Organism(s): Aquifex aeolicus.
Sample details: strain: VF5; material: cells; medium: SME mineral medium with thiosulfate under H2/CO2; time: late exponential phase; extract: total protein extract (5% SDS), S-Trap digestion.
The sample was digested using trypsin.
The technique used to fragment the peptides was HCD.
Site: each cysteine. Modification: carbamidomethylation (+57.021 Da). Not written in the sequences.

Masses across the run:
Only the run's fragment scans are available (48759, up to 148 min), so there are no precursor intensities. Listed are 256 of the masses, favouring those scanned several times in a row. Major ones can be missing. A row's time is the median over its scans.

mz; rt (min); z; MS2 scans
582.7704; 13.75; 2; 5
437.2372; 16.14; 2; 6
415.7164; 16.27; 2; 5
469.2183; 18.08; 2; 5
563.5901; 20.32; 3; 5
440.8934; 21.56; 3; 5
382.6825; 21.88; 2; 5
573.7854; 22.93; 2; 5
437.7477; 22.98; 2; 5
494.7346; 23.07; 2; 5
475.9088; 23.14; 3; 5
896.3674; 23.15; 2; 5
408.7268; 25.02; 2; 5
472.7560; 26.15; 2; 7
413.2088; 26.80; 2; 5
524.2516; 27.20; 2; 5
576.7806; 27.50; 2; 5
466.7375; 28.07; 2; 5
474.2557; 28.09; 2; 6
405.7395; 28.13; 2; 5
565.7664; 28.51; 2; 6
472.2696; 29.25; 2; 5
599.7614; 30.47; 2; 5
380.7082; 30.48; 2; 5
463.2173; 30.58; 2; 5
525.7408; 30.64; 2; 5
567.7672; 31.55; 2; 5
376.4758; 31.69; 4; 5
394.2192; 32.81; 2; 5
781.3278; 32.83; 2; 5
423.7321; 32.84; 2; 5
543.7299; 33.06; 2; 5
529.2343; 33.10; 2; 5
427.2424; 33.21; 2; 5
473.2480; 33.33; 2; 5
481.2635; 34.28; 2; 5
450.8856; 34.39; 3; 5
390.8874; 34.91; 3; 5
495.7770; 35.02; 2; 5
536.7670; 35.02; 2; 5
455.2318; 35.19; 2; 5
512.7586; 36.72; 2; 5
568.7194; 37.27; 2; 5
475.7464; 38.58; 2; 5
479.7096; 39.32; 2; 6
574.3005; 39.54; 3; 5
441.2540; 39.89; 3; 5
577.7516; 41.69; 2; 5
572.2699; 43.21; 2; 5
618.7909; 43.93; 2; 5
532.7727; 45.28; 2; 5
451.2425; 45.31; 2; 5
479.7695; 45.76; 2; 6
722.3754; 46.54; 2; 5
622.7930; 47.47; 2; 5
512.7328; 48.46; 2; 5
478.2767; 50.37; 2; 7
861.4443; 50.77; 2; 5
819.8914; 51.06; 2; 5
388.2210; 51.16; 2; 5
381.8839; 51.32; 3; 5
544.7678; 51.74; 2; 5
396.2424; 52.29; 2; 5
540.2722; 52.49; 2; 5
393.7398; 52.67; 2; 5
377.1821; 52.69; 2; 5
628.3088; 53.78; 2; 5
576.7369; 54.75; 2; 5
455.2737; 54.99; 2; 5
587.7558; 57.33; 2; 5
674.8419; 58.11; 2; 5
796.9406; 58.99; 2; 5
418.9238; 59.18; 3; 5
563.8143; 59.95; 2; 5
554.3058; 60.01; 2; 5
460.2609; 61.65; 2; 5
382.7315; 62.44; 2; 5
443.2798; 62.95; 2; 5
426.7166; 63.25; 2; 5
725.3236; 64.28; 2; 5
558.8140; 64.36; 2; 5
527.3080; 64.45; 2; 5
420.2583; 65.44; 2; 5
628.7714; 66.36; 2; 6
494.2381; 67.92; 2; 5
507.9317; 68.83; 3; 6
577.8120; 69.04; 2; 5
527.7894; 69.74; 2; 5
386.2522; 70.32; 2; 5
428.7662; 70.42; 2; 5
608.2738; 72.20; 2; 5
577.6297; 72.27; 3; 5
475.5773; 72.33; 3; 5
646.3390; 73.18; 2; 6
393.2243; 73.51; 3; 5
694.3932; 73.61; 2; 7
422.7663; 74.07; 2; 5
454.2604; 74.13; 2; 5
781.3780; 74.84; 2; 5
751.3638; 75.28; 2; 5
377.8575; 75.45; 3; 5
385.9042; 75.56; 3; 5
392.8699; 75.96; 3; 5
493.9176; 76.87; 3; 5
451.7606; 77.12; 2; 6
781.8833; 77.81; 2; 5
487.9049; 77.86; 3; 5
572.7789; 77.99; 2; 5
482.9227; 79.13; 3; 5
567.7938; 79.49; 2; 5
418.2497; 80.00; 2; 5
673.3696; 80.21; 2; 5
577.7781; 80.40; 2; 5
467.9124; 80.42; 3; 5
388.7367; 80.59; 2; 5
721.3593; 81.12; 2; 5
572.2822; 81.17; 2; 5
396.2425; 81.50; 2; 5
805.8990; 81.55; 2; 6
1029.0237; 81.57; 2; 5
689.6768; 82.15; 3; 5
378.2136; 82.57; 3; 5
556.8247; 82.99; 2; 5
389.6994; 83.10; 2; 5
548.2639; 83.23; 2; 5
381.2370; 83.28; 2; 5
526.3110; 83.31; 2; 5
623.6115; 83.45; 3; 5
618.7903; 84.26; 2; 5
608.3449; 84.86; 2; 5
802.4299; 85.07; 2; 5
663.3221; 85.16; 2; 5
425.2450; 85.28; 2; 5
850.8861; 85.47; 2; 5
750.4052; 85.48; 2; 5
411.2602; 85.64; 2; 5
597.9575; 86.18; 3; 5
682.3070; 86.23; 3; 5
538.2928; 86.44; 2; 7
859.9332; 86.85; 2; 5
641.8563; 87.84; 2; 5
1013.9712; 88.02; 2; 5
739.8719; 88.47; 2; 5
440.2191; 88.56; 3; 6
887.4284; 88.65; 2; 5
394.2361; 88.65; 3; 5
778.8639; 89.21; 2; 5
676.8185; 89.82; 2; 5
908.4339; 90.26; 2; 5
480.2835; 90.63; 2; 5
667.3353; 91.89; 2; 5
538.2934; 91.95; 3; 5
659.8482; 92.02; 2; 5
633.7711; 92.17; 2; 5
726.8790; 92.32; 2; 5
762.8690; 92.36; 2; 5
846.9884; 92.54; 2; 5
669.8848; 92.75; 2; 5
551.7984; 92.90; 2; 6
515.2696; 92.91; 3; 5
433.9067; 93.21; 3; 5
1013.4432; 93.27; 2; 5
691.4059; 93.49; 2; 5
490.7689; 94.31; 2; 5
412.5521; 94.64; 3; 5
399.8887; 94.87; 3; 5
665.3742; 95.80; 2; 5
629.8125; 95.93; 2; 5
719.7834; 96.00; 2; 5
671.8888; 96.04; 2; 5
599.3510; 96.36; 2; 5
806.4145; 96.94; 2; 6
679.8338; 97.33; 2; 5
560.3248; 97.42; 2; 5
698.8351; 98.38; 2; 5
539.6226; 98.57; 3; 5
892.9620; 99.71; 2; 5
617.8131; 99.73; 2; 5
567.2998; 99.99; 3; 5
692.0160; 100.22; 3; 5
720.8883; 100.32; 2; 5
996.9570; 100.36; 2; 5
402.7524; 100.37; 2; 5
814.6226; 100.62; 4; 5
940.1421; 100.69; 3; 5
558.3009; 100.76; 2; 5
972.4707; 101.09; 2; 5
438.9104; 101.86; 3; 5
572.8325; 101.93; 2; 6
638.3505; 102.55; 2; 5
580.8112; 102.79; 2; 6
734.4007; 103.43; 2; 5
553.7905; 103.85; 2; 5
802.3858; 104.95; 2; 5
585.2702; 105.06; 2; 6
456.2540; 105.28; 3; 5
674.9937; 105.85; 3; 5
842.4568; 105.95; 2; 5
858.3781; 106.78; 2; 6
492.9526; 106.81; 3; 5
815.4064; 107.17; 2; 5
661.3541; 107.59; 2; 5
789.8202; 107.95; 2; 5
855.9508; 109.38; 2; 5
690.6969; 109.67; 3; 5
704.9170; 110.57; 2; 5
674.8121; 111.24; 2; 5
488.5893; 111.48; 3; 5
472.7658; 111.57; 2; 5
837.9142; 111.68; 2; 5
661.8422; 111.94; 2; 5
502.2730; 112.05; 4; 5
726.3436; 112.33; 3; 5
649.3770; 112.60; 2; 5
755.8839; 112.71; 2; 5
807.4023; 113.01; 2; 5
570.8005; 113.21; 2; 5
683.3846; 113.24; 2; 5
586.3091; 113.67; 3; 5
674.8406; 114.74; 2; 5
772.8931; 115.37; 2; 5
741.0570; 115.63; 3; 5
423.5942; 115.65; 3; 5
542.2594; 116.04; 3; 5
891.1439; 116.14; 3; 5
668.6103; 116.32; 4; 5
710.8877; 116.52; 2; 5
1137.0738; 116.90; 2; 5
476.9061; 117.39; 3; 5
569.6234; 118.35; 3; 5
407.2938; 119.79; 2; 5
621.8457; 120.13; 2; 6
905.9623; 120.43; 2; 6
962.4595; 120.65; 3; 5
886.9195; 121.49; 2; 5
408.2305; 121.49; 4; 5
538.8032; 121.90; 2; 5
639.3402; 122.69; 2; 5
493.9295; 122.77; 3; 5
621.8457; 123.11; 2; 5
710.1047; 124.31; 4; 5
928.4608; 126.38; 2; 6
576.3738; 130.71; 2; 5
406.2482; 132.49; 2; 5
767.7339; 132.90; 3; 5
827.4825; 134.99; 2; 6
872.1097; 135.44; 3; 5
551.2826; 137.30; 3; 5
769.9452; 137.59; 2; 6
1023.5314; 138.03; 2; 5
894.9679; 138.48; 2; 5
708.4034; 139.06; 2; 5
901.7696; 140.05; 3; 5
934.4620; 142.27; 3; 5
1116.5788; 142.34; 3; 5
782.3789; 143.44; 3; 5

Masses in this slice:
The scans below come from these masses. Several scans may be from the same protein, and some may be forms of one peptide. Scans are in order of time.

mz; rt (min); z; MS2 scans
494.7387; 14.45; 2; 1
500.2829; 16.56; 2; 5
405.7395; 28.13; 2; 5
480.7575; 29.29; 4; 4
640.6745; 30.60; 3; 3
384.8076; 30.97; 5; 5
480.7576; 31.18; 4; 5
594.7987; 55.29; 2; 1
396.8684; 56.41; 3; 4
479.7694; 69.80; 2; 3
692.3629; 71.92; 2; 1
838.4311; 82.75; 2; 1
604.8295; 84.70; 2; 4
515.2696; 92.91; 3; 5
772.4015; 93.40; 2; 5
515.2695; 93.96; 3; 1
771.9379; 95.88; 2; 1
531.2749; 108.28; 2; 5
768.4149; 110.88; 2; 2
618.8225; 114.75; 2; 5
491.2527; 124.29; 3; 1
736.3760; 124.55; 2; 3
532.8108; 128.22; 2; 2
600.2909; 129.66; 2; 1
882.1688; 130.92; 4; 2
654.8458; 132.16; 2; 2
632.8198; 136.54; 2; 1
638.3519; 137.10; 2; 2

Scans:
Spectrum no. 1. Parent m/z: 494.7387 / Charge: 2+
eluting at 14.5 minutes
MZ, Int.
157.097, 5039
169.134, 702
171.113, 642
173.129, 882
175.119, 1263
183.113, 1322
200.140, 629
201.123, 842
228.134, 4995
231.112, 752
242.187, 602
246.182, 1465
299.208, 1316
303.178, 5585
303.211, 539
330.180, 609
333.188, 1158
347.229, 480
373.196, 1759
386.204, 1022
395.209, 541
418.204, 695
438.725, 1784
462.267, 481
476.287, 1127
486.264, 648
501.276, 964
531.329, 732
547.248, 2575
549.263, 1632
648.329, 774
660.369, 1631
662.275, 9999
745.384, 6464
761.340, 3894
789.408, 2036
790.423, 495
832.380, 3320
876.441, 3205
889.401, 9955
Identified fragments: y1 +R at 175.119, y2 +Q at 303.178, y3 +D at 418.204, y4 +E at 547.248, y5 +D at 662.275, y6 +V at 761.340, y7 +A at 832.380, y8 +G at 889.401, b2 +VG at 157.097, b3 +A at 228.134, a3 at 200.140, internal AV at 171.113
Match: VGAVDEDQR
Chance of being right: 0.99
Close rivals: none in contention
From: Ferredoxin-1 (fdx1, O67065)
Likely co-fragmented peptide: LSEEEVKR (2+), giving b2 at 201.123, y2 at 303.211, y4 at 531.329, y5 at 660.369, y6 at 789.408, y7 at 876.441

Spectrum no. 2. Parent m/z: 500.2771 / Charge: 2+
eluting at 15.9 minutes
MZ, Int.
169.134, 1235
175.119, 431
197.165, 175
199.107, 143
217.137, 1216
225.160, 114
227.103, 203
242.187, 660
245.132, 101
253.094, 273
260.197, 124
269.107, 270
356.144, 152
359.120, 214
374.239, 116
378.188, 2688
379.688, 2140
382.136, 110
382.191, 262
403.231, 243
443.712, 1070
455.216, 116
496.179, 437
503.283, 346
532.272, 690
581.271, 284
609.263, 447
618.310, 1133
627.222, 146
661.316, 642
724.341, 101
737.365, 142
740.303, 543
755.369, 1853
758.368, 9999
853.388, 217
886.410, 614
Identified fragments: y1 +R at 175.119, y3 +VE at 403.231, y4 +E at 532.272, y5 +E at 661.316, y6 +P at 758.368, y6 2+ at 379.688, b2 +IK at 242.187, b2-NH3 at 225.160, internal PE-CO at 199.107, internal PE at 227.103, internal PEE at 356.144, internal PEEV at 455.216
Match: IKPEEVER
Chance of being right: 0.99
Close rivals: none in contention
From: Large ribosomal subunit protein uL13 (rplM, O67722)
Likely co-fragmented peptide: IMHDENIK (2+), giving b2 at 245.132, y2 at 260.197, y3 at 374.239, b3 at 382.191, y4 at 503.283, y5 at 618.310, b6 at 740.303, y6 at 755.369, b7 at 853.388, y7 at 886.410

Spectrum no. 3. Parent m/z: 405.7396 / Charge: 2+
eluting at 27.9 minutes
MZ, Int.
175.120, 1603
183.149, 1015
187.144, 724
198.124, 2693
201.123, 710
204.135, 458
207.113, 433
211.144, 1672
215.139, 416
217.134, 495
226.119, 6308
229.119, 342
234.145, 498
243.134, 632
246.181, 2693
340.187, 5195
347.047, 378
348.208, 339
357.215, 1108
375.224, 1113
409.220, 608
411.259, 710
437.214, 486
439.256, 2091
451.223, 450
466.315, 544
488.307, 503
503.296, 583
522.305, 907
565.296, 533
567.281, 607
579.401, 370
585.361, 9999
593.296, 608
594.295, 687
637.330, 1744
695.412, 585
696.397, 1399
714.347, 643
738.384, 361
Identified fragments: y2 +VK at 246.181, y3 +E at 375.224, y4 +L at 488.307, y5 +P at 585.361, y6 2+ +Q at 357.215, b2 +PQ at 226.119, b5 +PLE at 565.296, y6-H2O at 695.412, y6-NH3 at 696.397, y6-H2O 2+ at 348.208, a2 at 198.124, internal PL-CO at 183.149, internal EV-CO at 201.123, internal PL at 211.144, internal LE-CO at 215.139, internal EV at 229.119, internal LE at 243.134, internal PLE at 340.187, internal PLEV at 439.256
Match: PQPLEVK
Chance of being right: 0.98
Close rivals: none in contention
From: Large ribosomal subunit protein uL13 (rplM, O67722)

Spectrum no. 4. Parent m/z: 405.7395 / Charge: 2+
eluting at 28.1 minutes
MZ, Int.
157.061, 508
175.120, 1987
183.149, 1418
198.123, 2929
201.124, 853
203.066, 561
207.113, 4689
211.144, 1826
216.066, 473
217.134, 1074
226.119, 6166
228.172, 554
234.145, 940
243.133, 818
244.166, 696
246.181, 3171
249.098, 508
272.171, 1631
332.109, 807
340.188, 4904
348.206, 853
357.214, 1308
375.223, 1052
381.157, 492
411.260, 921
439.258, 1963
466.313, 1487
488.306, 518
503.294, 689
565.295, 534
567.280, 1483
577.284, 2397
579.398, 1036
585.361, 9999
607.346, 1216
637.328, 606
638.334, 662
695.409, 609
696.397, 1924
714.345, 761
The same precursor as scan 3 and at about the same time. Recurring here: that scan's b2, b5, y2, y3, y4, y5 and y6 2+.
Identified fragments: y2 +VK at 246.181, y3 +E at 375.223, y4 +L at 488.306, y5 +P at 585.361, y6 2+ +Q at 357.214, b2 +PQ at 226.119, b5 +PLE at 565.295, y2-H2O at 228.172, y6-H2O at 695.409, y6-NH3 at 696.397, y6-H2O 2+ at 348.206, a2 at 198.123, internal PL-CO at 183.149, internal PL at 211.144, internal LE at 243.133, internal PLE at 340.188, internal PLEV at 439.258
Match: PQPLEVK
Chance of being right: 0.99
Close rivals: none in contention
From: Large ribosomal subunit protein uL13 (rplM, O67722)

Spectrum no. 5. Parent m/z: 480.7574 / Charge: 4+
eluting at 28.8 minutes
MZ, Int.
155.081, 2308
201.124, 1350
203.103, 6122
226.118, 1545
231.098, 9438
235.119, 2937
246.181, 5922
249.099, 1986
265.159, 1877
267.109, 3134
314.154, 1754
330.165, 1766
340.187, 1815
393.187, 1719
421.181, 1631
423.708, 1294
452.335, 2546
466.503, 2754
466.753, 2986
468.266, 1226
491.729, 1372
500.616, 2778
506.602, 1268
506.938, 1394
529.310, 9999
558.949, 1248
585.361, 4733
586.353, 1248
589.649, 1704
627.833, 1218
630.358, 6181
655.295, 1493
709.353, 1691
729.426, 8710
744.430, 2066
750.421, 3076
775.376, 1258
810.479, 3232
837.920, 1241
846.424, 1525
Identified fragments: y2 +VK at 246.181, y5 +PLE at 585.361, y7 +PQ at 810.479, y12 3+ at 468.266, y13 2+ +P at 750.421, y13 3+ at 500.616, y16 4+ +PEH at 466.503, b2 +GP at 155.081, b4 +EH at 421.181, b6 +PH at 655.295, b9 2+ +QAQ at 491.729, b15 2+ at 837.920, b15 3+ at 558.949, a4 at 393.187, internal PLE at 340.187, y16 4+ 13C at 466.753
Match: GPEHPHQAQKPQPLEVK
Chance of being right: 0.99
Close rivals: none in contention
From: Large ribosomal subunit protein uL13 (rplM, O67722)

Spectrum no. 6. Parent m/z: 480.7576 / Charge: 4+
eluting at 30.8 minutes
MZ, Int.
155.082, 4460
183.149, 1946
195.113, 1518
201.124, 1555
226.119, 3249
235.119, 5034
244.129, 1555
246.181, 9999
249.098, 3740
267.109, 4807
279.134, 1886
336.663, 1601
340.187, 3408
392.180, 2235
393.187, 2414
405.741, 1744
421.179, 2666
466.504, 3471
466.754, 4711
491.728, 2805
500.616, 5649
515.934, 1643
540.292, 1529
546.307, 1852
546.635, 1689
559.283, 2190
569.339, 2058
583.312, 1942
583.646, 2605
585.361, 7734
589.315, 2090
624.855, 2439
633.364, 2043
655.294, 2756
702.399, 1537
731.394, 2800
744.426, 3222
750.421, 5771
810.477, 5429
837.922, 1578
The same precursor as scan 5, but 2 min later. The peaks in common include scan 5's b9 2+, b15 2+, y2, y5, y7, y13 2+, y13 3+ and y16 4+.
Identified fragments: y2 +VK at 246.181, y5 +PLE at 585.361, y7 +PQ at 810.477, y7 2+ at 405.741, y10 2+ +AQK at 569.339, y11 2+ +Q at 633.364, y13 2+ +PH at 750.421, y13 3+ at 500.616, y14 3+ +H at 546.307, y15 3+ +E at 589.315, y16 4+ +P at 466.504, b2 +GP at 155.082, b4 +EH at 421.179, b6 +PH at 655.294, b7 2+ +Q at 392.180, b9 2+ +AQ at 491.728, b14 3+ at 515.934, b15 2+ +E at 837.922, y11-NH3 2+ at 624.855, a4 at 393.187, internal PQ at 226.119, internal HP at 235.119, internal EH-H2O at 249.098, internal EH at 267.109, internal PLE at 340.187, y16 4+ 13C at 466.754
Match: GPEHPHQAQKPQPLEVK
Chance of being right: 0.99
Close rivals: none in contention
From: Large ribosomal subunit protein uL13 (rplM, O67722)

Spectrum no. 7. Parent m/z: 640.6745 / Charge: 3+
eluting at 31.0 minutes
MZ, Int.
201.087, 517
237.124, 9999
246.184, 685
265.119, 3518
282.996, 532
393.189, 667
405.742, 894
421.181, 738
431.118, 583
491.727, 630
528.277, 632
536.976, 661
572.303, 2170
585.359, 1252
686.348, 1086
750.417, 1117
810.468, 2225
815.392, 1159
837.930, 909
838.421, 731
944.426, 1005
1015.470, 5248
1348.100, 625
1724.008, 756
Same neutral mass as scan 6, at another charge and at about the same time. Shared peaks include scan 6's b4, b9 2+, b15 2+, y2, y5, y7, y7 2+ and y13 2+.
Identified fragments: y2 +VK at 246.184, y5 +PLE at 585.359, y7 +PQ at 810.468, y7 2+ at 405.742, y13 2+ at 750.417, b4 at 421.181, b9 2+ at 491.727, b15 2+ at 837.930, a4 at 393.189
Match: GPEHPHQAQKPQPLEVK
Chance of being right: 0.90
Close rivals: none in contention
From: Large ribosomal subunit protein uL13 (rplM, O67722)
Likely co-fragmented peptide: TYAEENPNVDK (2+), giving b2 at 265.119, y5 at 572.303, y6 at 686.348, y7 at 815.392, y8 at 944.426, y9 at 1015.470

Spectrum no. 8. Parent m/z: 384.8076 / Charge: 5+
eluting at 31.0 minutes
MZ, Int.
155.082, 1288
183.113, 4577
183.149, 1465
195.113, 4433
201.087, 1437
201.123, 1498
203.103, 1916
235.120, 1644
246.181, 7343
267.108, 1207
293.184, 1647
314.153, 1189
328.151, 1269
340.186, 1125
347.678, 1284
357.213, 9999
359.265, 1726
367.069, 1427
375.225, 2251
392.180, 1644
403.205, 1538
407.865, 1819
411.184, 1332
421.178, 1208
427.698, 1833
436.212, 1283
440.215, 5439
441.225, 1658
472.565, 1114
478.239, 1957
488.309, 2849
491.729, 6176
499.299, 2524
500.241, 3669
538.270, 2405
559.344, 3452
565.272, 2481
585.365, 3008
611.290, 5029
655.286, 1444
The same neutral mass as scan 7, at another charge and at about the same time. Shared peaks include that scan's b4, b9 2+, y2 and y5.
Identified fragments: y2 +VK at 246.181, y3 +E at 375.225, y4 +L at 488.309, y5 +P at 585.365, y5 2+ at 293.184, y6 2+ +Q at 357.213, b2 +GP at 155.082, b4 +EH at 421.178, b6 +PH at 655.286, b6 2+ at 328.151, b7 2+ +Q at 392.180, b8 2+ +A at 427.698, b9 2+ +Q at 491.729, b11 3+ +KP at 403.205, b13 3+ +QP at 478.239, internal HP at 235.120, internal EH at 267.108, internal PLE at 340.186
Match: GPEHPHQAQKPQPLEVK
Chance of being right: 0.99
Close rivals: none in contention
From: Large ribosomal subunit protein uL13 (rplM, O67722)

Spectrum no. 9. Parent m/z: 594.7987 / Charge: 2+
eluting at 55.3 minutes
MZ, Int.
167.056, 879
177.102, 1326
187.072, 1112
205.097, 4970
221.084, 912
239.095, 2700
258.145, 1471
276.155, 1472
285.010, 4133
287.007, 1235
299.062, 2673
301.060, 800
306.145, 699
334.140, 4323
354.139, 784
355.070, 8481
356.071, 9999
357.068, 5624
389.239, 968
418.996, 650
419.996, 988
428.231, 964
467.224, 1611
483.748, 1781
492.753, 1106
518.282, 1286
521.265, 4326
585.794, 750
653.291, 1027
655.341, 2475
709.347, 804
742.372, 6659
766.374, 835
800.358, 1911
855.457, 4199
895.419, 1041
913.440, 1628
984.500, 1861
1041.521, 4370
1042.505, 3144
Identified fragments: y2 +EK at 276.155, y3 +I at 389.239, y4 +E at 518.282, y5 +H at 655.341, y6 +S at 742.372, y7 +L at 855.457, y7 2+ at 428.231, y8 +E at 984.500, y8 2+ at 492.753, y9 +G at 1041.521, y9 2+ at 521.265, b2 +FG at 205.097, b3 +E at 334.140, b7 at 800.358, b8 +I at 913.440, y2-H2O at 258.145, y8-H2O 2+ at 483.748, a2 at 177.102, a3 at 306.145, parent-H2O 2+ at 585.794, internal GE at 187.072, internal SHE at 354.139, internal ELSH at 467.224
Match: FGELSHEIEK
Chance of being right: 0.99
Close rivals: none in contention
From: Ferredoxin-1 (fdx1, O67065)

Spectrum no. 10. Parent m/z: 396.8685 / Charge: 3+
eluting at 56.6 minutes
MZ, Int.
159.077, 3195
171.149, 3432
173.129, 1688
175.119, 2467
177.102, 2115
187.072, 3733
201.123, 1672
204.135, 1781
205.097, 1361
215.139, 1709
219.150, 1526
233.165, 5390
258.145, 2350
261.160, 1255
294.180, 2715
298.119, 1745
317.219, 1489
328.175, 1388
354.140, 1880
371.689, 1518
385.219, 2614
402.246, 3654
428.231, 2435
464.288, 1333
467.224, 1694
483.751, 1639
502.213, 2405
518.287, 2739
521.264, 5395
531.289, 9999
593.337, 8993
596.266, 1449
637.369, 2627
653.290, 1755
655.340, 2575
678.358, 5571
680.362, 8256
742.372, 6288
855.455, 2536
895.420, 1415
Same neutral mass as scan 9, at another charge. The peaks in common include scan 9's b2, y5, y6, y7, y7 2+ and y9 2+.
Identified fragments: y5 at 655.340, y5 2+ at 328.175, y6 +S at 742.372, y6 2+ at 371.689, y7 +L at 855.455, y7 2+ at 428.231, y9 2+ +GE at 521.264, b2 +FG at 205.097, y2-H2O at 258.145, y8-H2O 2+ at 483.751, a2 at 177.102, internal SHE at 354.140, internal ELSH at 467.224
Match: FGELSHEIEK
Chance of being right: 0.99
Close rivals: none in contention
From: Ferredoxin-1 (fdx1, O67065)

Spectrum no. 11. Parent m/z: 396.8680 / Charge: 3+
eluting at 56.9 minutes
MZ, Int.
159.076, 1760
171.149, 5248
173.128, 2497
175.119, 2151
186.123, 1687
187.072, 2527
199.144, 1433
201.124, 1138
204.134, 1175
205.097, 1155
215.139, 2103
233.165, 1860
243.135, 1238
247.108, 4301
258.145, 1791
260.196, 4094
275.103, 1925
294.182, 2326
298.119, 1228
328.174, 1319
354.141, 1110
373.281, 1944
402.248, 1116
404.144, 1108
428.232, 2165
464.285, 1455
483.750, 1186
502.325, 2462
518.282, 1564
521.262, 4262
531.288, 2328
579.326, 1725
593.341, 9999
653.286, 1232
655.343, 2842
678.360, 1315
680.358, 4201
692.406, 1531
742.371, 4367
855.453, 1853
Same neutral mass as scan 9, in a different charge state, but 2 min later. The peaks in common include that scan's b2, y4, y5, y6, y7, y7 2+ and y9 2+.
Identified fragments: y4 at 518.282, y5 +H at 655.343, y5 2+ at 328.174, y6 +S at 742.371, y7 +L at 855.453, y7 2+ at 428.232, y9 2+ +GE at 521.262, b2 +FG at 205.097, y2-H2O at 258.145, y8-H2O 2+ at 483.750, internal SHE at 354.141
Match: FGELSHEIEK
Chance of being right: 0.99
Close rivals: none in contention
From: Ferredoxin-1 (fdx1, O67065)

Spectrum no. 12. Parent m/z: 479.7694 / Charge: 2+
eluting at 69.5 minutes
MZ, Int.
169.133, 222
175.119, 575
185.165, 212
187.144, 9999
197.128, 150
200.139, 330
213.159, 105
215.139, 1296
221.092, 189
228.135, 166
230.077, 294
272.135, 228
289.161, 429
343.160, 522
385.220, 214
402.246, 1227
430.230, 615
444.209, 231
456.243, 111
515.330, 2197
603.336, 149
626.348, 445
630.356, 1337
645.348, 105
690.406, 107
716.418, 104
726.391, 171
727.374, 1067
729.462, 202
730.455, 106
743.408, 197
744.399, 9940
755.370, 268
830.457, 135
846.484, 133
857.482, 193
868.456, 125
Identified fragments: y1 +R at 175.119, y2 +N at 289.161, y3 +L at 402.246, y4 +I at 515.330, y5 +D at 630.356, y6 +N at 744.399, y7 +I at 857.482, b2 +TI at 215.139, b4 +ND at 444.209, y2-NH3 at 272.135, y3-NH3 at 385.220, y6-H2O at 726.391, y6-NH3 at 727.374, b2-H2O at 197.128, a2 at 187.144, internal IN-CO at 200.139, internal IN at 228.135, internal ND at 230.077, internal IND at 343.160, internal INDI at 456.243
Match: TINDILNR
Chance of being right: 0.99
Close rivals: none in contention
From: ATP synthase subunit delta (atpH, O67527)

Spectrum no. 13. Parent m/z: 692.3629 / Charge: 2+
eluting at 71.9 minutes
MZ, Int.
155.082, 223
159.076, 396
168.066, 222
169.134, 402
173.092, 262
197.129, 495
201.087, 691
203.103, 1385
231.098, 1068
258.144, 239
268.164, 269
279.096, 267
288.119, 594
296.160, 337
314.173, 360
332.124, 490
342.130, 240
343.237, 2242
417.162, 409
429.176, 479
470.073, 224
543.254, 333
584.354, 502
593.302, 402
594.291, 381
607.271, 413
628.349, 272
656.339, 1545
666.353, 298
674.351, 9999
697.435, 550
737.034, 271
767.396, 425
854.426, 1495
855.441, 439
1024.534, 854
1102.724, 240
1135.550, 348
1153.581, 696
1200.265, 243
Identified fragments: -
Match: unassigned
Several fragments fit a peptide of similar m/z: TEEGISTYDQLK (2+), giving b2 at 231.098, b4 at 417.162, y6 at 767.396, y7 at 854.426, y9 at 1024.534, y10 at 1153.581

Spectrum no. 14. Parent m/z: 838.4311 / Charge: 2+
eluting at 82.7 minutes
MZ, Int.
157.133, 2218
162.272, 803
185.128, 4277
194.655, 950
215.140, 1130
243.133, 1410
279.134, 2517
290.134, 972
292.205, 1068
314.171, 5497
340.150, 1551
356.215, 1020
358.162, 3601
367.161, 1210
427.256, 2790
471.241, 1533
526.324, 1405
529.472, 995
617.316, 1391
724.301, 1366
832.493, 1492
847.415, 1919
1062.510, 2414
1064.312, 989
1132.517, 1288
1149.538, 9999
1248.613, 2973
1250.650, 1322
Identified fragments: y7 at 847.415, y9 +SQ at 1062.510, y10 +S at 1149.538, y11 +V at 1248.613, b2 +AL at 185.128, b3 +E at 314.171, b4 +L at 427.256, b5 +V at 526.324, y10-NH3 at 1132.517, a2 at 157.133, internal LE-CO at 215.140, internal LE at 243.133
Match: ALELVSSQTENENLK picked at isotope +1
Chance of being right: 0.99
Close rivals: none in contention
From: Fimbrial assembly protein PilC2 (pilC2, O67317)

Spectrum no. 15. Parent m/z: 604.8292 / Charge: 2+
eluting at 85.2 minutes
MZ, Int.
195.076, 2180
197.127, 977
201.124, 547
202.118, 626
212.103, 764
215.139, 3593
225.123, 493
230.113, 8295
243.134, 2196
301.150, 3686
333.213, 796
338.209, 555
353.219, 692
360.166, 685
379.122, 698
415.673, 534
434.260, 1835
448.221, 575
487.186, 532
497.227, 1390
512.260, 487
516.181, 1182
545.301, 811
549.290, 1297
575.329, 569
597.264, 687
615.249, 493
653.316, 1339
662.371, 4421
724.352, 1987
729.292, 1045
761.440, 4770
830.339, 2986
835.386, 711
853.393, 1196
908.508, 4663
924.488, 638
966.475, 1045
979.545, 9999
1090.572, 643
Identified fragments: y3 +SVK at 333.213, y4 +T at 434.260, y5 +D at 549.290, y6 +L at 662.371, y7 +V at 761.440, y8 +F at 908.508, y9 +A at 979.545, b2 +TQ at 230.113, b3 +A at 301.150, b4 +F at 448.221, y10-NH3 at 1090.572, y10-H2O 2+ at 545.301, b2-H2O at 212.103, a2 at 202.118
Match: TQAFVLDTSVK
Chance of being right: 0.99
Close rivals: none in contention
From: ATP synthase subunit delta (atpH, O67527)

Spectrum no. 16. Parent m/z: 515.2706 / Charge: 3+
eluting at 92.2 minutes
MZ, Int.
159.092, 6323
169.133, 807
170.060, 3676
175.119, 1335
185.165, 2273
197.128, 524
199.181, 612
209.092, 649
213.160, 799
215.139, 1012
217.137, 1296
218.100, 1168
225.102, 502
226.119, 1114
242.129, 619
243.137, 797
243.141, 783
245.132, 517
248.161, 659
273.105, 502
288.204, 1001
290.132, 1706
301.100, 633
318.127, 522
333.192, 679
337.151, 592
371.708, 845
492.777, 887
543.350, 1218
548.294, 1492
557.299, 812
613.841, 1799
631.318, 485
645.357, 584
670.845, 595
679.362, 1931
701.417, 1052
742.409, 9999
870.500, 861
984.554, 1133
Identified fragments: y1 +R at 175.119, y2 +I at 288.204, y5 +EEV at 645.357, y6 +P at 742.409, y6 2+ at 371.708, y7 +K at 870.500, y8 +N at 984.554, y8 2+ at 492.777, y9 2+ +E at 557.299, y10 2+ +L at 613.841, y11 2+ +M at 679.362, b2 +WM at 318.127, y9-H2O 2+ at 548.294, y11-NH3 2+ at 670.845, a2 at 290.132, internal VI-CO at 185.165, internal VI at 213.160, internal ML-CO at 217.137, internal ML at 245.132, imm. W at 159.092
Match: WMLENKPEEVIR
Chance of being right: 0.99
Close rivals: none in contention
From: Large ribosomal subunit protein uL13 (rplM, O67722)

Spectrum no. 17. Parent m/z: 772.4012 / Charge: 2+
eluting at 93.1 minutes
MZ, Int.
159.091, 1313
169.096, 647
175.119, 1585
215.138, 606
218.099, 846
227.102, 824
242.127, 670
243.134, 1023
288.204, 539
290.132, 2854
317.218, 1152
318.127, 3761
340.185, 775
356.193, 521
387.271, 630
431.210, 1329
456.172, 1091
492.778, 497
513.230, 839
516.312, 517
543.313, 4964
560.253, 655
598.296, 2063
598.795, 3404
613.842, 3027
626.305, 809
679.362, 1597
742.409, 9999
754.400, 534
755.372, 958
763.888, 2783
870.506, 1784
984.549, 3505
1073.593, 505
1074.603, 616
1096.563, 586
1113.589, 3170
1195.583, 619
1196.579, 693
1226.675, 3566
Same neutral mass as scan 16, at another charge. Shared peaks include scan 16's y1, y2, y6, y7, y8, y8 2+, y10 2+ and y11 2+.
Identified fragments: y1 +R at 175.119, y2 +I at 288.204, y3 +V at 387.271, y4 +E at 516.312, y6 +PE at 742.409, y7 +K at 870.506, y8 +N at 984.549, y8 2+ at 492.778, y9 +E at 1113.589, y10 +L at 1226.675, y10 2+ at 613.842, y11 2+ +M at 679.362, b2 +WM at 318.127, b3 +L at 431.210, b4 +E at 560.253, y9-NH3 at 1096.563, a2 at 290.132, parent-NH3 2+ at 763.888, internal LE-CO at 215.138, internal PE at 227.102, internal LE at 243.134, imm. W at 159.091
Match: WMLENKPEEVIR
Chance of being right: 0.99
Close rivals: none in contention
From: Large ribosomal subunit protein uL13 (rplM, O67722)

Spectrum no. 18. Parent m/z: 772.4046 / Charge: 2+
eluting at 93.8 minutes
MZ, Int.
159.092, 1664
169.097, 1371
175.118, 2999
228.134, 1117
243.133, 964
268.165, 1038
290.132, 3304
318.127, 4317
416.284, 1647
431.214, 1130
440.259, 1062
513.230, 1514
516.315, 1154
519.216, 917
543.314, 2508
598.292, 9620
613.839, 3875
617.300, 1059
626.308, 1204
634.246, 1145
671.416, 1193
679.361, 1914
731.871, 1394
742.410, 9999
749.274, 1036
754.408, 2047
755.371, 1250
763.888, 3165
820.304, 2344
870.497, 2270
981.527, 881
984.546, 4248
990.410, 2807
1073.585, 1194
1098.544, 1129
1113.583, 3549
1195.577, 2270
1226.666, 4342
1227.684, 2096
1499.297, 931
Same neutral mass as scan 16, at another charge, but 2 min later. The peaks in common include scan 16's b2, y1, y6, y7, y8, y10 2+ and y11 2+.
Identified fragments: y1 +R at 175.118, y4 +EVI at 516.315, y6 +PE at 742.410, y7 +K at 870.497, y8 +N at 984.546, y9 +E at 1113.583, y10 +L at 1226.666, y10 2+ at 613.839, y11 2+ +M at 679.361, b2 +WM at 318.127, b3 +L at 431.214, a2 at 290.132, parent-NH3 2+ at 763.888, internal LE at 243.133, imm. W at 159.092
Match: WMLENKPEEVIR
Chance of being right: 0.90
Close rivals: none in contention
From: Large ribosomal subunit protein uL13 (rplM, O67722)

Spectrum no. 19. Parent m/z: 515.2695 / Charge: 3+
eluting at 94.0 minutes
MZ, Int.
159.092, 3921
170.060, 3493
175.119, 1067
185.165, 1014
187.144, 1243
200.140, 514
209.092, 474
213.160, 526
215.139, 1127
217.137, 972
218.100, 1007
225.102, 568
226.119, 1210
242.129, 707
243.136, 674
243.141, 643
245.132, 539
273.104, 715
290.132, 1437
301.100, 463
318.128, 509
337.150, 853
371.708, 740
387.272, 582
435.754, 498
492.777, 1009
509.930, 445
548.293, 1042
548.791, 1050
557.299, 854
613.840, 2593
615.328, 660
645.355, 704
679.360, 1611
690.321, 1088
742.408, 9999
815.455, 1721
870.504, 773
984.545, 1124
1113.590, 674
The same neutral mass as scan 17, in a different charge state. Shared peaks include scan 17's y3, y6, y7, y8, y8 2+, y9, y10 2+ and y11 2+.
Identified fragments: y1 +R at 175.119, y3 +VI at 387.272, y5 +EE at 645.355, y6 +P at 742.408, y6 2+ at 371.708, y7 +K at 870.504, y7 2+ at 435.754, y8 +N at 984.545, y8 2+ at 492.777, y9 +E at 1113.590, y9 2+ at 557.299, y10 2+ +L at 613.840, y11 2+ +M at 679.360, b2 +WM at 318.128, y9-H2O 2+ at 548.293, a2 at 290.132, internal VI-CO at 185.165, internal VI at 213.160, internal ML-CO at 217.137, internal ML at 245.132, imm. W at 159.092, y9-H2O 2+ 13C at 548.791
Match: WMLENKPEEVIR
Chance of being right: 0.99
Close rivals: none in contention
From: Large ribosomal subunit protein uL13 (rplM, O67722)

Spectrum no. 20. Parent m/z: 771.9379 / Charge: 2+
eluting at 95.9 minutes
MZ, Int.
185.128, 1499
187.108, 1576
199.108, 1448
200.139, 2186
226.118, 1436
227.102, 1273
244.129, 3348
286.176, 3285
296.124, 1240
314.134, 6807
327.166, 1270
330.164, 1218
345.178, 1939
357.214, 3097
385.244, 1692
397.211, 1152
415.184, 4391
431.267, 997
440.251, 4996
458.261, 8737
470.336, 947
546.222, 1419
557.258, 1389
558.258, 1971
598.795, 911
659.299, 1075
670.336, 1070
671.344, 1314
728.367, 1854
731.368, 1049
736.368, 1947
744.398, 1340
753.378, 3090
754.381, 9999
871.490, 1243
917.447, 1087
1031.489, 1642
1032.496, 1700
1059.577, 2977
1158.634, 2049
Identified fragments: y4 at 470.336, y8 at 871.490, y10 +ST at 1059.577, y11 +V at 1158.634, b2 +SV at 187.108, b3 +V at 286.176, b4 +V at 385.244
Match: SVVVVSTADQSPILK
Chance of being right: 0.90
Close rivals: none in contention
From: Flagellum-specific ATP synthase (fliI, O67531)

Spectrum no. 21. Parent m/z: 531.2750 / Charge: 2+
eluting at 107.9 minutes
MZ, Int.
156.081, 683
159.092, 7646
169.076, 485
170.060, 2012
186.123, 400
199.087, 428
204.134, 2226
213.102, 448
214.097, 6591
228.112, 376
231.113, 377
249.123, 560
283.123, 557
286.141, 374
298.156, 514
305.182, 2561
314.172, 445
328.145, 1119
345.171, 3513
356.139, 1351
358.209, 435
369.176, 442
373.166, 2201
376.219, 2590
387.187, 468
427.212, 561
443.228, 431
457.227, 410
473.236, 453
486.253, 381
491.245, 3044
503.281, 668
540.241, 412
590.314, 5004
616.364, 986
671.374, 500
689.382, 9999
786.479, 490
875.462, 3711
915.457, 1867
Identified fragments: y2 +GK at 204.134, y3 +T at 305.182, y4 +A at 376.219, y5 +D at 491.245, y6 +V at 590.314, y7 +V at 689.382, y8 +W at 875.462, b2 +WW at 373.166, y2-H2O at 186.123, y4-H2O at 358.209, y5-H2O at 473.236, y7-H2O at 671.374, a2 at 345.171, internal VDA at 286.141, internal VVD at 314.172, internal VDAT at 387.187, imm. W at 159.092
Match: WWVVDATGK
Chance of being right: 0.99
Close rivals: none in contention
From: Large ribosomal subunit protein uL13 (rplM, O67722)

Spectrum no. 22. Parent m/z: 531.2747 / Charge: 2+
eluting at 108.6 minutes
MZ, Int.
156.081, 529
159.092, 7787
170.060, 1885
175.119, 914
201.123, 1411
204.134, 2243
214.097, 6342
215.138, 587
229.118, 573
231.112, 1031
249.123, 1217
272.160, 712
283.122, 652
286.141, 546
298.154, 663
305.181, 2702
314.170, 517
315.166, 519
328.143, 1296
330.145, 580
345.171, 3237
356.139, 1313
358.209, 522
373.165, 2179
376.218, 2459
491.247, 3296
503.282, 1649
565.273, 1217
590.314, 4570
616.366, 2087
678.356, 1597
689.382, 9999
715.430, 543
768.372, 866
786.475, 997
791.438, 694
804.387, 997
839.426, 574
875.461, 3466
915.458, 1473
The same precursor as scan 21. Shared peaks include scan 21's b2, y2, y3, y4, y5, y6, y7 and y8.
Identified fragments: y2 +GK at 204.134, y3 +T at 305.181, y4 +A at 376.218, y5 +D at 491.247, y6 +V at 590.314, y7 +V at 689.382, y8 +W at 875.461, b2 +WW at 373.165, y4-H2O at 358.209, a2 at 345.171, internal VDA at 286.141, internal VVD at 314.170, imm. W at 159.092
Match: WWVVDATGK
Chance of being right: 0.99
Close rivals: none in contention
From: Large ribosomal subunit protein uL13 (rplM, O67722)

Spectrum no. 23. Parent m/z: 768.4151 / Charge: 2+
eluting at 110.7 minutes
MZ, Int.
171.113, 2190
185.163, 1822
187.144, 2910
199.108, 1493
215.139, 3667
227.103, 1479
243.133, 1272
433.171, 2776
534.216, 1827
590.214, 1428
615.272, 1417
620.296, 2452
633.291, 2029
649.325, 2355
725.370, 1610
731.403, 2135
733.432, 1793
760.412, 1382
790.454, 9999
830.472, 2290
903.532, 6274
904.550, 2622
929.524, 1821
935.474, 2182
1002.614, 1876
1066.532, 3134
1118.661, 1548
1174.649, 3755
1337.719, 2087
Identified fragments: -
Match: unknown

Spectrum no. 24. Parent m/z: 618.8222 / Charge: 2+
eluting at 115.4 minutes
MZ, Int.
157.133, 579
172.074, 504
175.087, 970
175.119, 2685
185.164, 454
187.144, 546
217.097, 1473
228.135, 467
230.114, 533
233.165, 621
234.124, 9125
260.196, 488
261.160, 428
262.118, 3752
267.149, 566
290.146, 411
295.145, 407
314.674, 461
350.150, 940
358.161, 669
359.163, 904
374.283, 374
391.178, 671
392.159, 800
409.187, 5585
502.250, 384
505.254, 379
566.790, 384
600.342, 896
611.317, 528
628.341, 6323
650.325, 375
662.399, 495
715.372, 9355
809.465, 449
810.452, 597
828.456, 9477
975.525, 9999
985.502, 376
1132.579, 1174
Identified fragments: y1 +R at 175.119, y2 +D at 290.146, y5 +PQI at 628.341, y5 2+ at 314.674, y6 +S at 715.372, y7 +L at 828.456, y8 +F at 975.525, b2 +NF at 262.118, b3 +F at 409.187, y5-NH3 at 611.317, y7-H2O at 810.452, b3-H2O at 391.178, b3-NH3 at 392.159, a2 at 234.124, internal FL-CO at 233.165, internal FL at 261.160, internal FF-CO at 267.149, internal FF at 295.145
Match: NFFLSPQIDR
Chance of being right: 0.99
Close rivals: none in contention
From: ATP synthase subunit delta (atpH, O67527)

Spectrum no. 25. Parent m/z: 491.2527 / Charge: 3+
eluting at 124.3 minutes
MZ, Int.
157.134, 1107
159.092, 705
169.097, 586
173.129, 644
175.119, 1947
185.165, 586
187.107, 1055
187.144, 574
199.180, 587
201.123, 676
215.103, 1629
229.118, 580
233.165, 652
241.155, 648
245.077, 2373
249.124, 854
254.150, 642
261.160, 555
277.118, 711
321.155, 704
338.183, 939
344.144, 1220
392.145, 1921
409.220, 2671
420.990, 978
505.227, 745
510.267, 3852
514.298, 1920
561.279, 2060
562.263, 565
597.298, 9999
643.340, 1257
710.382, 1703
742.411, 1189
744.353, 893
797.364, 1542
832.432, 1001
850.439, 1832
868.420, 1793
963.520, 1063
Identified fragments: y1 +R at 175.119, y2 +Y at 338.183, y3 +A at 409.220, y4 +T at 510.267, y5 +S at 597.298, y6 +L at 710.382, b2 +VD at 215.103, b3 +E at 344.144, y2-NH3 at 321.155, y8-H2O at 850.439, y9-H2O at 963.520, b7-H2O at 744.353, a2 at 187.107, internal LS-CO at 173.129, internal LS at 201.123, internal FL-CO at 233.165, internal DE at 245.077, internal EF-CO at 249.124, internal FL at 261.160, internal EF at 277.118, internal DEF at 392.145, internal DEFL at 505.227
Match: VDEFLGTLSTAYR
Chance of being right: 0.99
Close rivals: none in contention
From: ATP synthase subunit delta (atpH, O67527)

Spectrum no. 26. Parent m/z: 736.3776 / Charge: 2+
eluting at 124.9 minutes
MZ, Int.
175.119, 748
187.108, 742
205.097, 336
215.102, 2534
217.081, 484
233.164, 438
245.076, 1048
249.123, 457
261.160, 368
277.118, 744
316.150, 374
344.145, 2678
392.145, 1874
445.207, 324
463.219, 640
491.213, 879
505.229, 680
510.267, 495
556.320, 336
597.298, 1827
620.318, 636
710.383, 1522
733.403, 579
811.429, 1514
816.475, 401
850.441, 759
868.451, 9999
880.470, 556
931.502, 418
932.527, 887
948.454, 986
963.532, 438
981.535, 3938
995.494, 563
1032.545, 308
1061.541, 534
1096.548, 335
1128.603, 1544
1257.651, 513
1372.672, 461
The same neutral mass as scan 25, at another charge. Shared peaks include scan 25's b2, b3, y1, y4, y5 and y6.
Identified fragments: y1 +R at 175.119, y4 +TAY at 510.267, y5 +S at 597.298, y6 +L at 710.383, y7 +T at 811.429, y8 +G at 868.451, y9 +L at 981.535, y10 +F at 1128.603, y11 +E at 1257.651, y12 +D at 1372.672, b2 +VD at 215.102, b3 +E at 344.145, b4 +F at 491.213, y8-H2O at 850.441, y9-H2O at 963.532, y11-H2O 2+ at 620.318, a2 at 187.108, a3 at 316.150, a4 at 463.219, internal DE-CO at 217.081, internal FL-CO at 233.164, internal DE at 245.076, internal EF-CO at 249.123, internal FL at 261.160, internal EF at 277.118, internal DEF at 392.145, internal DEFL at 505.229
Match: VDEFLGTLSTAYR
Chance of being right: 0.99
Close rivals: none in contention
From: ATP synthase subunit delta (atpH, O67527)

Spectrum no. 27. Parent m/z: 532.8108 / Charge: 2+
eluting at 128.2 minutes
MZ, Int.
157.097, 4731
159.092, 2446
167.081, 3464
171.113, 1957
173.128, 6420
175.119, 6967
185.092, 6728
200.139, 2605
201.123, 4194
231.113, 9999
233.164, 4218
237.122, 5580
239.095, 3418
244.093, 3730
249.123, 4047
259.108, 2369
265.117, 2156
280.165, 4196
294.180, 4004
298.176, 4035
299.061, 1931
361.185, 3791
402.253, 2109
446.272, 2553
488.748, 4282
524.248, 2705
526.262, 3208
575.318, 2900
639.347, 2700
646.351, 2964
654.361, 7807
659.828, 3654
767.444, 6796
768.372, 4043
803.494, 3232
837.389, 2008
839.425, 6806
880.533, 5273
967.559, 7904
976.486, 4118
Identified fragments: y2 +FK at 294.180, y6 at 654.361, y7 +I at 767.444, y8 +L at 880.533, y9 +S at 967.559, b2 +PS at 185.092, b3 +L at 298.176, b2-H2O at 167.081, b3-H2O at 280.165, a2 at 157.097, internal GGFV at 361.185
Match: PSLIGGFVFK
Chance of being right: 0.99
Close rivals: none in contention
From: ATP synthase subunit delta (atpH, O67527)

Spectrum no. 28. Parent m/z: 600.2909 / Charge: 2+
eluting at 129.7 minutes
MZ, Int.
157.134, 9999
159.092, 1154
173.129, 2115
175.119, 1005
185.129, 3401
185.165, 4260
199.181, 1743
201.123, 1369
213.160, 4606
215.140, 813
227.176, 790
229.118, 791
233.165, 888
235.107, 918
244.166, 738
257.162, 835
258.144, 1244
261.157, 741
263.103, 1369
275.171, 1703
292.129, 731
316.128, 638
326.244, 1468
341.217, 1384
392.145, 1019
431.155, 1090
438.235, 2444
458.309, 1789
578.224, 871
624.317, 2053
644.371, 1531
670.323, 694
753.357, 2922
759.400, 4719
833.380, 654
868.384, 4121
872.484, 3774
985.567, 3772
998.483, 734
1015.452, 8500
Identified fragments: -
Match: unidentified
Several fragments fit a peptide of similar m/z: VLLIDADIGLR (2+), giving y1 at 175.119, b2 at 213.160, b3 at 326.244, y4 at 458.309, y6 at 644.371, y7 at 759.400, y8 at 872.484, y9 at 985.567

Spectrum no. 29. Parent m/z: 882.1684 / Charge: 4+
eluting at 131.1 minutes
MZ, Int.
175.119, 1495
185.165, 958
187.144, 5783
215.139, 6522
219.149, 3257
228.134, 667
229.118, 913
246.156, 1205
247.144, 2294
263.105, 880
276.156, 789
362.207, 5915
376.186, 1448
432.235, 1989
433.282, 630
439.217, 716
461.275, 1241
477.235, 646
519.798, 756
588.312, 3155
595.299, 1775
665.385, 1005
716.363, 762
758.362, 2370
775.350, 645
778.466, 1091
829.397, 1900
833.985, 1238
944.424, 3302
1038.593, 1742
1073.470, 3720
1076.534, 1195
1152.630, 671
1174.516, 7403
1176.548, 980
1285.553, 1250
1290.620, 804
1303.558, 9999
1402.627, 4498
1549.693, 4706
Identified fragments: -
Match: no confident match

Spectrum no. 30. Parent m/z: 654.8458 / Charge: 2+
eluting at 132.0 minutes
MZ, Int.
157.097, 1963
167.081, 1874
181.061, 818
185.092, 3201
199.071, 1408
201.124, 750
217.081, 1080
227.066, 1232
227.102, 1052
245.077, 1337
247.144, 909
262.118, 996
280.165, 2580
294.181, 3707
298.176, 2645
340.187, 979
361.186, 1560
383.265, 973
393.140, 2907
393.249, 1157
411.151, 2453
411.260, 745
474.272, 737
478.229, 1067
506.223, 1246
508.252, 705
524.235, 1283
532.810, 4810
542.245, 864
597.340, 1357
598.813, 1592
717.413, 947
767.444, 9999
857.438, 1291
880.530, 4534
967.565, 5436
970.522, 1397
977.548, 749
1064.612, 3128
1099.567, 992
Compared with scan 27, this peptide measures about 244.07 Da heavier. Recurring here: scan 27's y2, y7, y8 and y9. Shifted by that mass: scan 27's b3 to 542.245 (b5 here).
Identified fragments: y2 +FK at 294.181, y3 +V at 393.249, y5 +GF at 597.340, y7 +IG at 767.444, y8 +L at 880.530, y9 +S at 967.565, y10 +P at 1064.612, y10 2+ at 532.810, b2 +ED at 245.077, b5 +PSL at 542.245, b2-H2O at 227.066, b4-H2O at 411.151, b5-H2O at 524.235, a2 at 217.081, internal PS-CO at 157.097, internal PS-H2O at 167.081, internal PS at 185.092, internal SL at 201.124, internal FV at 247.144, internal GGF at 262.118, internal PSL-H2O at 280.165, internal PSL at 298.176, internal GGFV at 361.186, internal PSLI at 411.260
Match: EDPSLIGGFVFK
Chance of being right: 0.99
Close rivals: none in contention
From: ATP synthase subunit delta (atpH, O67527)
Likely co-fragmented peptide: LPELYADFLTK (2+), giving b3 at 340.187, y7 at 857.438, y8 at 970.522, y9 at 1099.567

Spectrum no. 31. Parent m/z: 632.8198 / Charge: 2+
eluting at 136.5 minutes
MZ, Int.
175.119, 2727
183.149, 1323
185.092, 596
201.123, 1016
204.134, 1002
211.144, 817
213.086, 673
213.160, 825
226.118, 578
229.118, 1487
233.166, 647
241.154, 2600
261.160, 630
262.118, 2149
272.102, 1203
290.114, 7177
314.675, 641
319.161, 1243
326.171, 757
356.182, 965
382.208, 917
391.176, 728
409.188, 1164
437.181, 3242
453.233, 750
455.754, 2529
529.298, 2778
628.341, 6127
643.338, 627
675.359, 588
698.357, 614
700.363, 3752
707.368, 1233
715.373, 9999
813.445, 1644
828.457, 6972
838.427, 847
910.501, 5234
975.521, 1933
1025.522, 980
Compared with scan 24, this peptide measures about 28.00 Da heavier. The peaks in common include scan 24's y1, y5, y5 2+, y6, y7 and y8. Moved by the same mass: scan 24's b2 to 290.114, b3 to 437.181.
Identified fragments: y1 +R at 175.119, y5 at 628.341, y5 2+ at 314.675, y6 +S at 715.373, y7 +L at 828.457, y8 +F at 975.521, b2 +[Formyl]-NF at 290.114, b3 +F at 437.181, b2-H2O at 272.102, a2 at 262.118, a3 at 409.188, internal SP at 185.092, internal LS at 201.123, internal PQ at 226.118, internal ID at 229.118, internal FL-CO at 233.166, internal FL at 261.160
Match: [Formyl]-NFFLSPQIDR
Chance of being right: 0.85
Close rivals: something else, 0.15
From: ATP synthase subunit delta (atpH, O67527)

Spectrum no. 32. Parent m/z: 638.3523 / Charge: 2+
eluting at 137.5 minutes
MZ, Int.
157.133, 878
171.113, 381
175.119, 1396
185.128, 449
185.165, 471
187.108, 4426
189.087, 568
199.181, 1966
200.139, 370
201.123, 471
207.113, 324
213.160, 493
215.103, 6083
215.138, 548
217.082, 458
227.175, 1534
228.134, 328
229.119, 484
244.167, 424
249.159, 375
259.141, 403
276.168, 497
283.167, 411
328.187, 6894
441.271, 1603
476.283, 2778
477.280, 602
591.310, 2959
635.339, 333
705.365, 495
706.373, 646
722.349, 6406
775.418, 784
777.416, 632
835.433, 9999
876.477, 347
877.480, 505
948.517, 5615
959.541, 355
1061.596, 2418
Identified fragments: y1 +R at 175.119, y2 +T at 276.168, y4 +SI at 476.283, y5 +D at 591.310, y6 +M at 722.349, y7 +L at 835.433, y8 +L at 948.517, y9 +L at 1061.596, b2 +DV at 215.103, b3 +L at 328.187, b4 +L at 441.271, y2-NH3 at 259.141, a2 at 187.108, internal VL-CO at 185.165, internal LL-CO at 199.181, internal SI at 201.123, internal VL at 213.160, internal IT at 215.138, internal LL at 227.175
Match: DVLLLMDSITR
Chance of being right: 0.99
Close rivals: none in contention
From: Flagellum-specific ATP synthase (fliI, O67531)

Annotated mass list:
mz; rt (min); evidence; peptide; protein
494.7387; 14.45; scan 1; VGAVDEDQR; fdx1
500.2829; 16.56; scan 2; IKPEEVER; rplM
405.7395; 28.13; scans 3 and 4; PQPLEVK; rplM
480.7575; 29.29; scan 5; GPEHPHQAQKPQPLEVK; rplM
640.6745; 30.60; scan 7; GPEHPHQAQKPQPLEVK; rplM
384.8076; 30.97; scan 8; GPEHPHQAQKPQPLEVK; rplM
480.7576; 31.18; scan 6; GPEHPHQAQKPQPLEVK; rplM
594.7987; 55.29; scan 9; FGELSHEIEK; fdx1
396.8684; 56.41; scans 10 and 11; FGELSHEIEK; fdx1
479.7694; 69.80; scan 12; TINDILNR; atpH
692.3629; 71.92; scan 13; unknown; -
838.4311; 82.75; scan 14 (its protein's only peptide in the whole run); ALELVSSQTENENLK picked at isotope +1; pilC2 (rests on one peptide)
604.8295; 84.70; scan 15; TQAFVLDTSVK; atpH
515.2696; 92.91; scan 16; WMLENKPEEVIR; rplM
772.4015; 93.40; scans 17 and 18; WMLENKPEEVIR; rplM
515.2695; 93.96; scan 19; WMLENKPEEVIR; rplM
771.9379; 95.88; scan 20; SVVVVSTADQSPILK; fliI
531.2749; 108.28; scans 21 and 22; WWVVDATGK; rplM
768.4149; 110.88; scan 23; unknown; -
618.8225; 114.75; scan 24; NFFLSPQIDR; atpH
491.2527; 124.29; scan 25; VDEFLGTLSTAYR; atpH
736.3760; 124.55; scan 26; VDEFLGTLSTAYR; atpH
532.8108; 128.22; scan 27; PSLIGGFVFK; atpH
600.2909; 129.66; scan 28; unknown; -
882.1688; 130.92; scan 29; unknown; -
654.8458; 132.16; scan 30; EDPSLIGGFVFK; atpH
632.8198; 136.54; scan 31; [Formyl]-NFFLSPQIDR; atpH
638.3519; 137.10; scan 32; DVLLLMDSITR; fliI

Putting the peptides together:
- Scans 1, 9, 10 and 11: 2 peptides of Ferredoxin-1 (fdx1, O67065). These scans cover residues 18-27 and 67-75 of its 96 residues.
- Scans 2, 3, 4, 5, 6, 7, 8, 16, 17, 18, 19, 21 and 22: 5 peptides of Large ribosomal subunit protein uL13 (rplM, O67722). These scans cover residues 6-13, 15-23, 91-102 and 127-143 of its 144 residues.
- Scans 12, 15, 24, 25, 26, 27, 30 and 31: 6 peptides of ATP synthase subunit delta (atpH, O67527). These scans cover residues 29-41, 48-57, 132-139 and 147-169 of its 181 residues.
- Scans 20 and 32: 2 peptides of Flagellum-specific ATP synthase (fliI, O67531). These scans cover residues 219-233 and 253-263 of its 443 residues.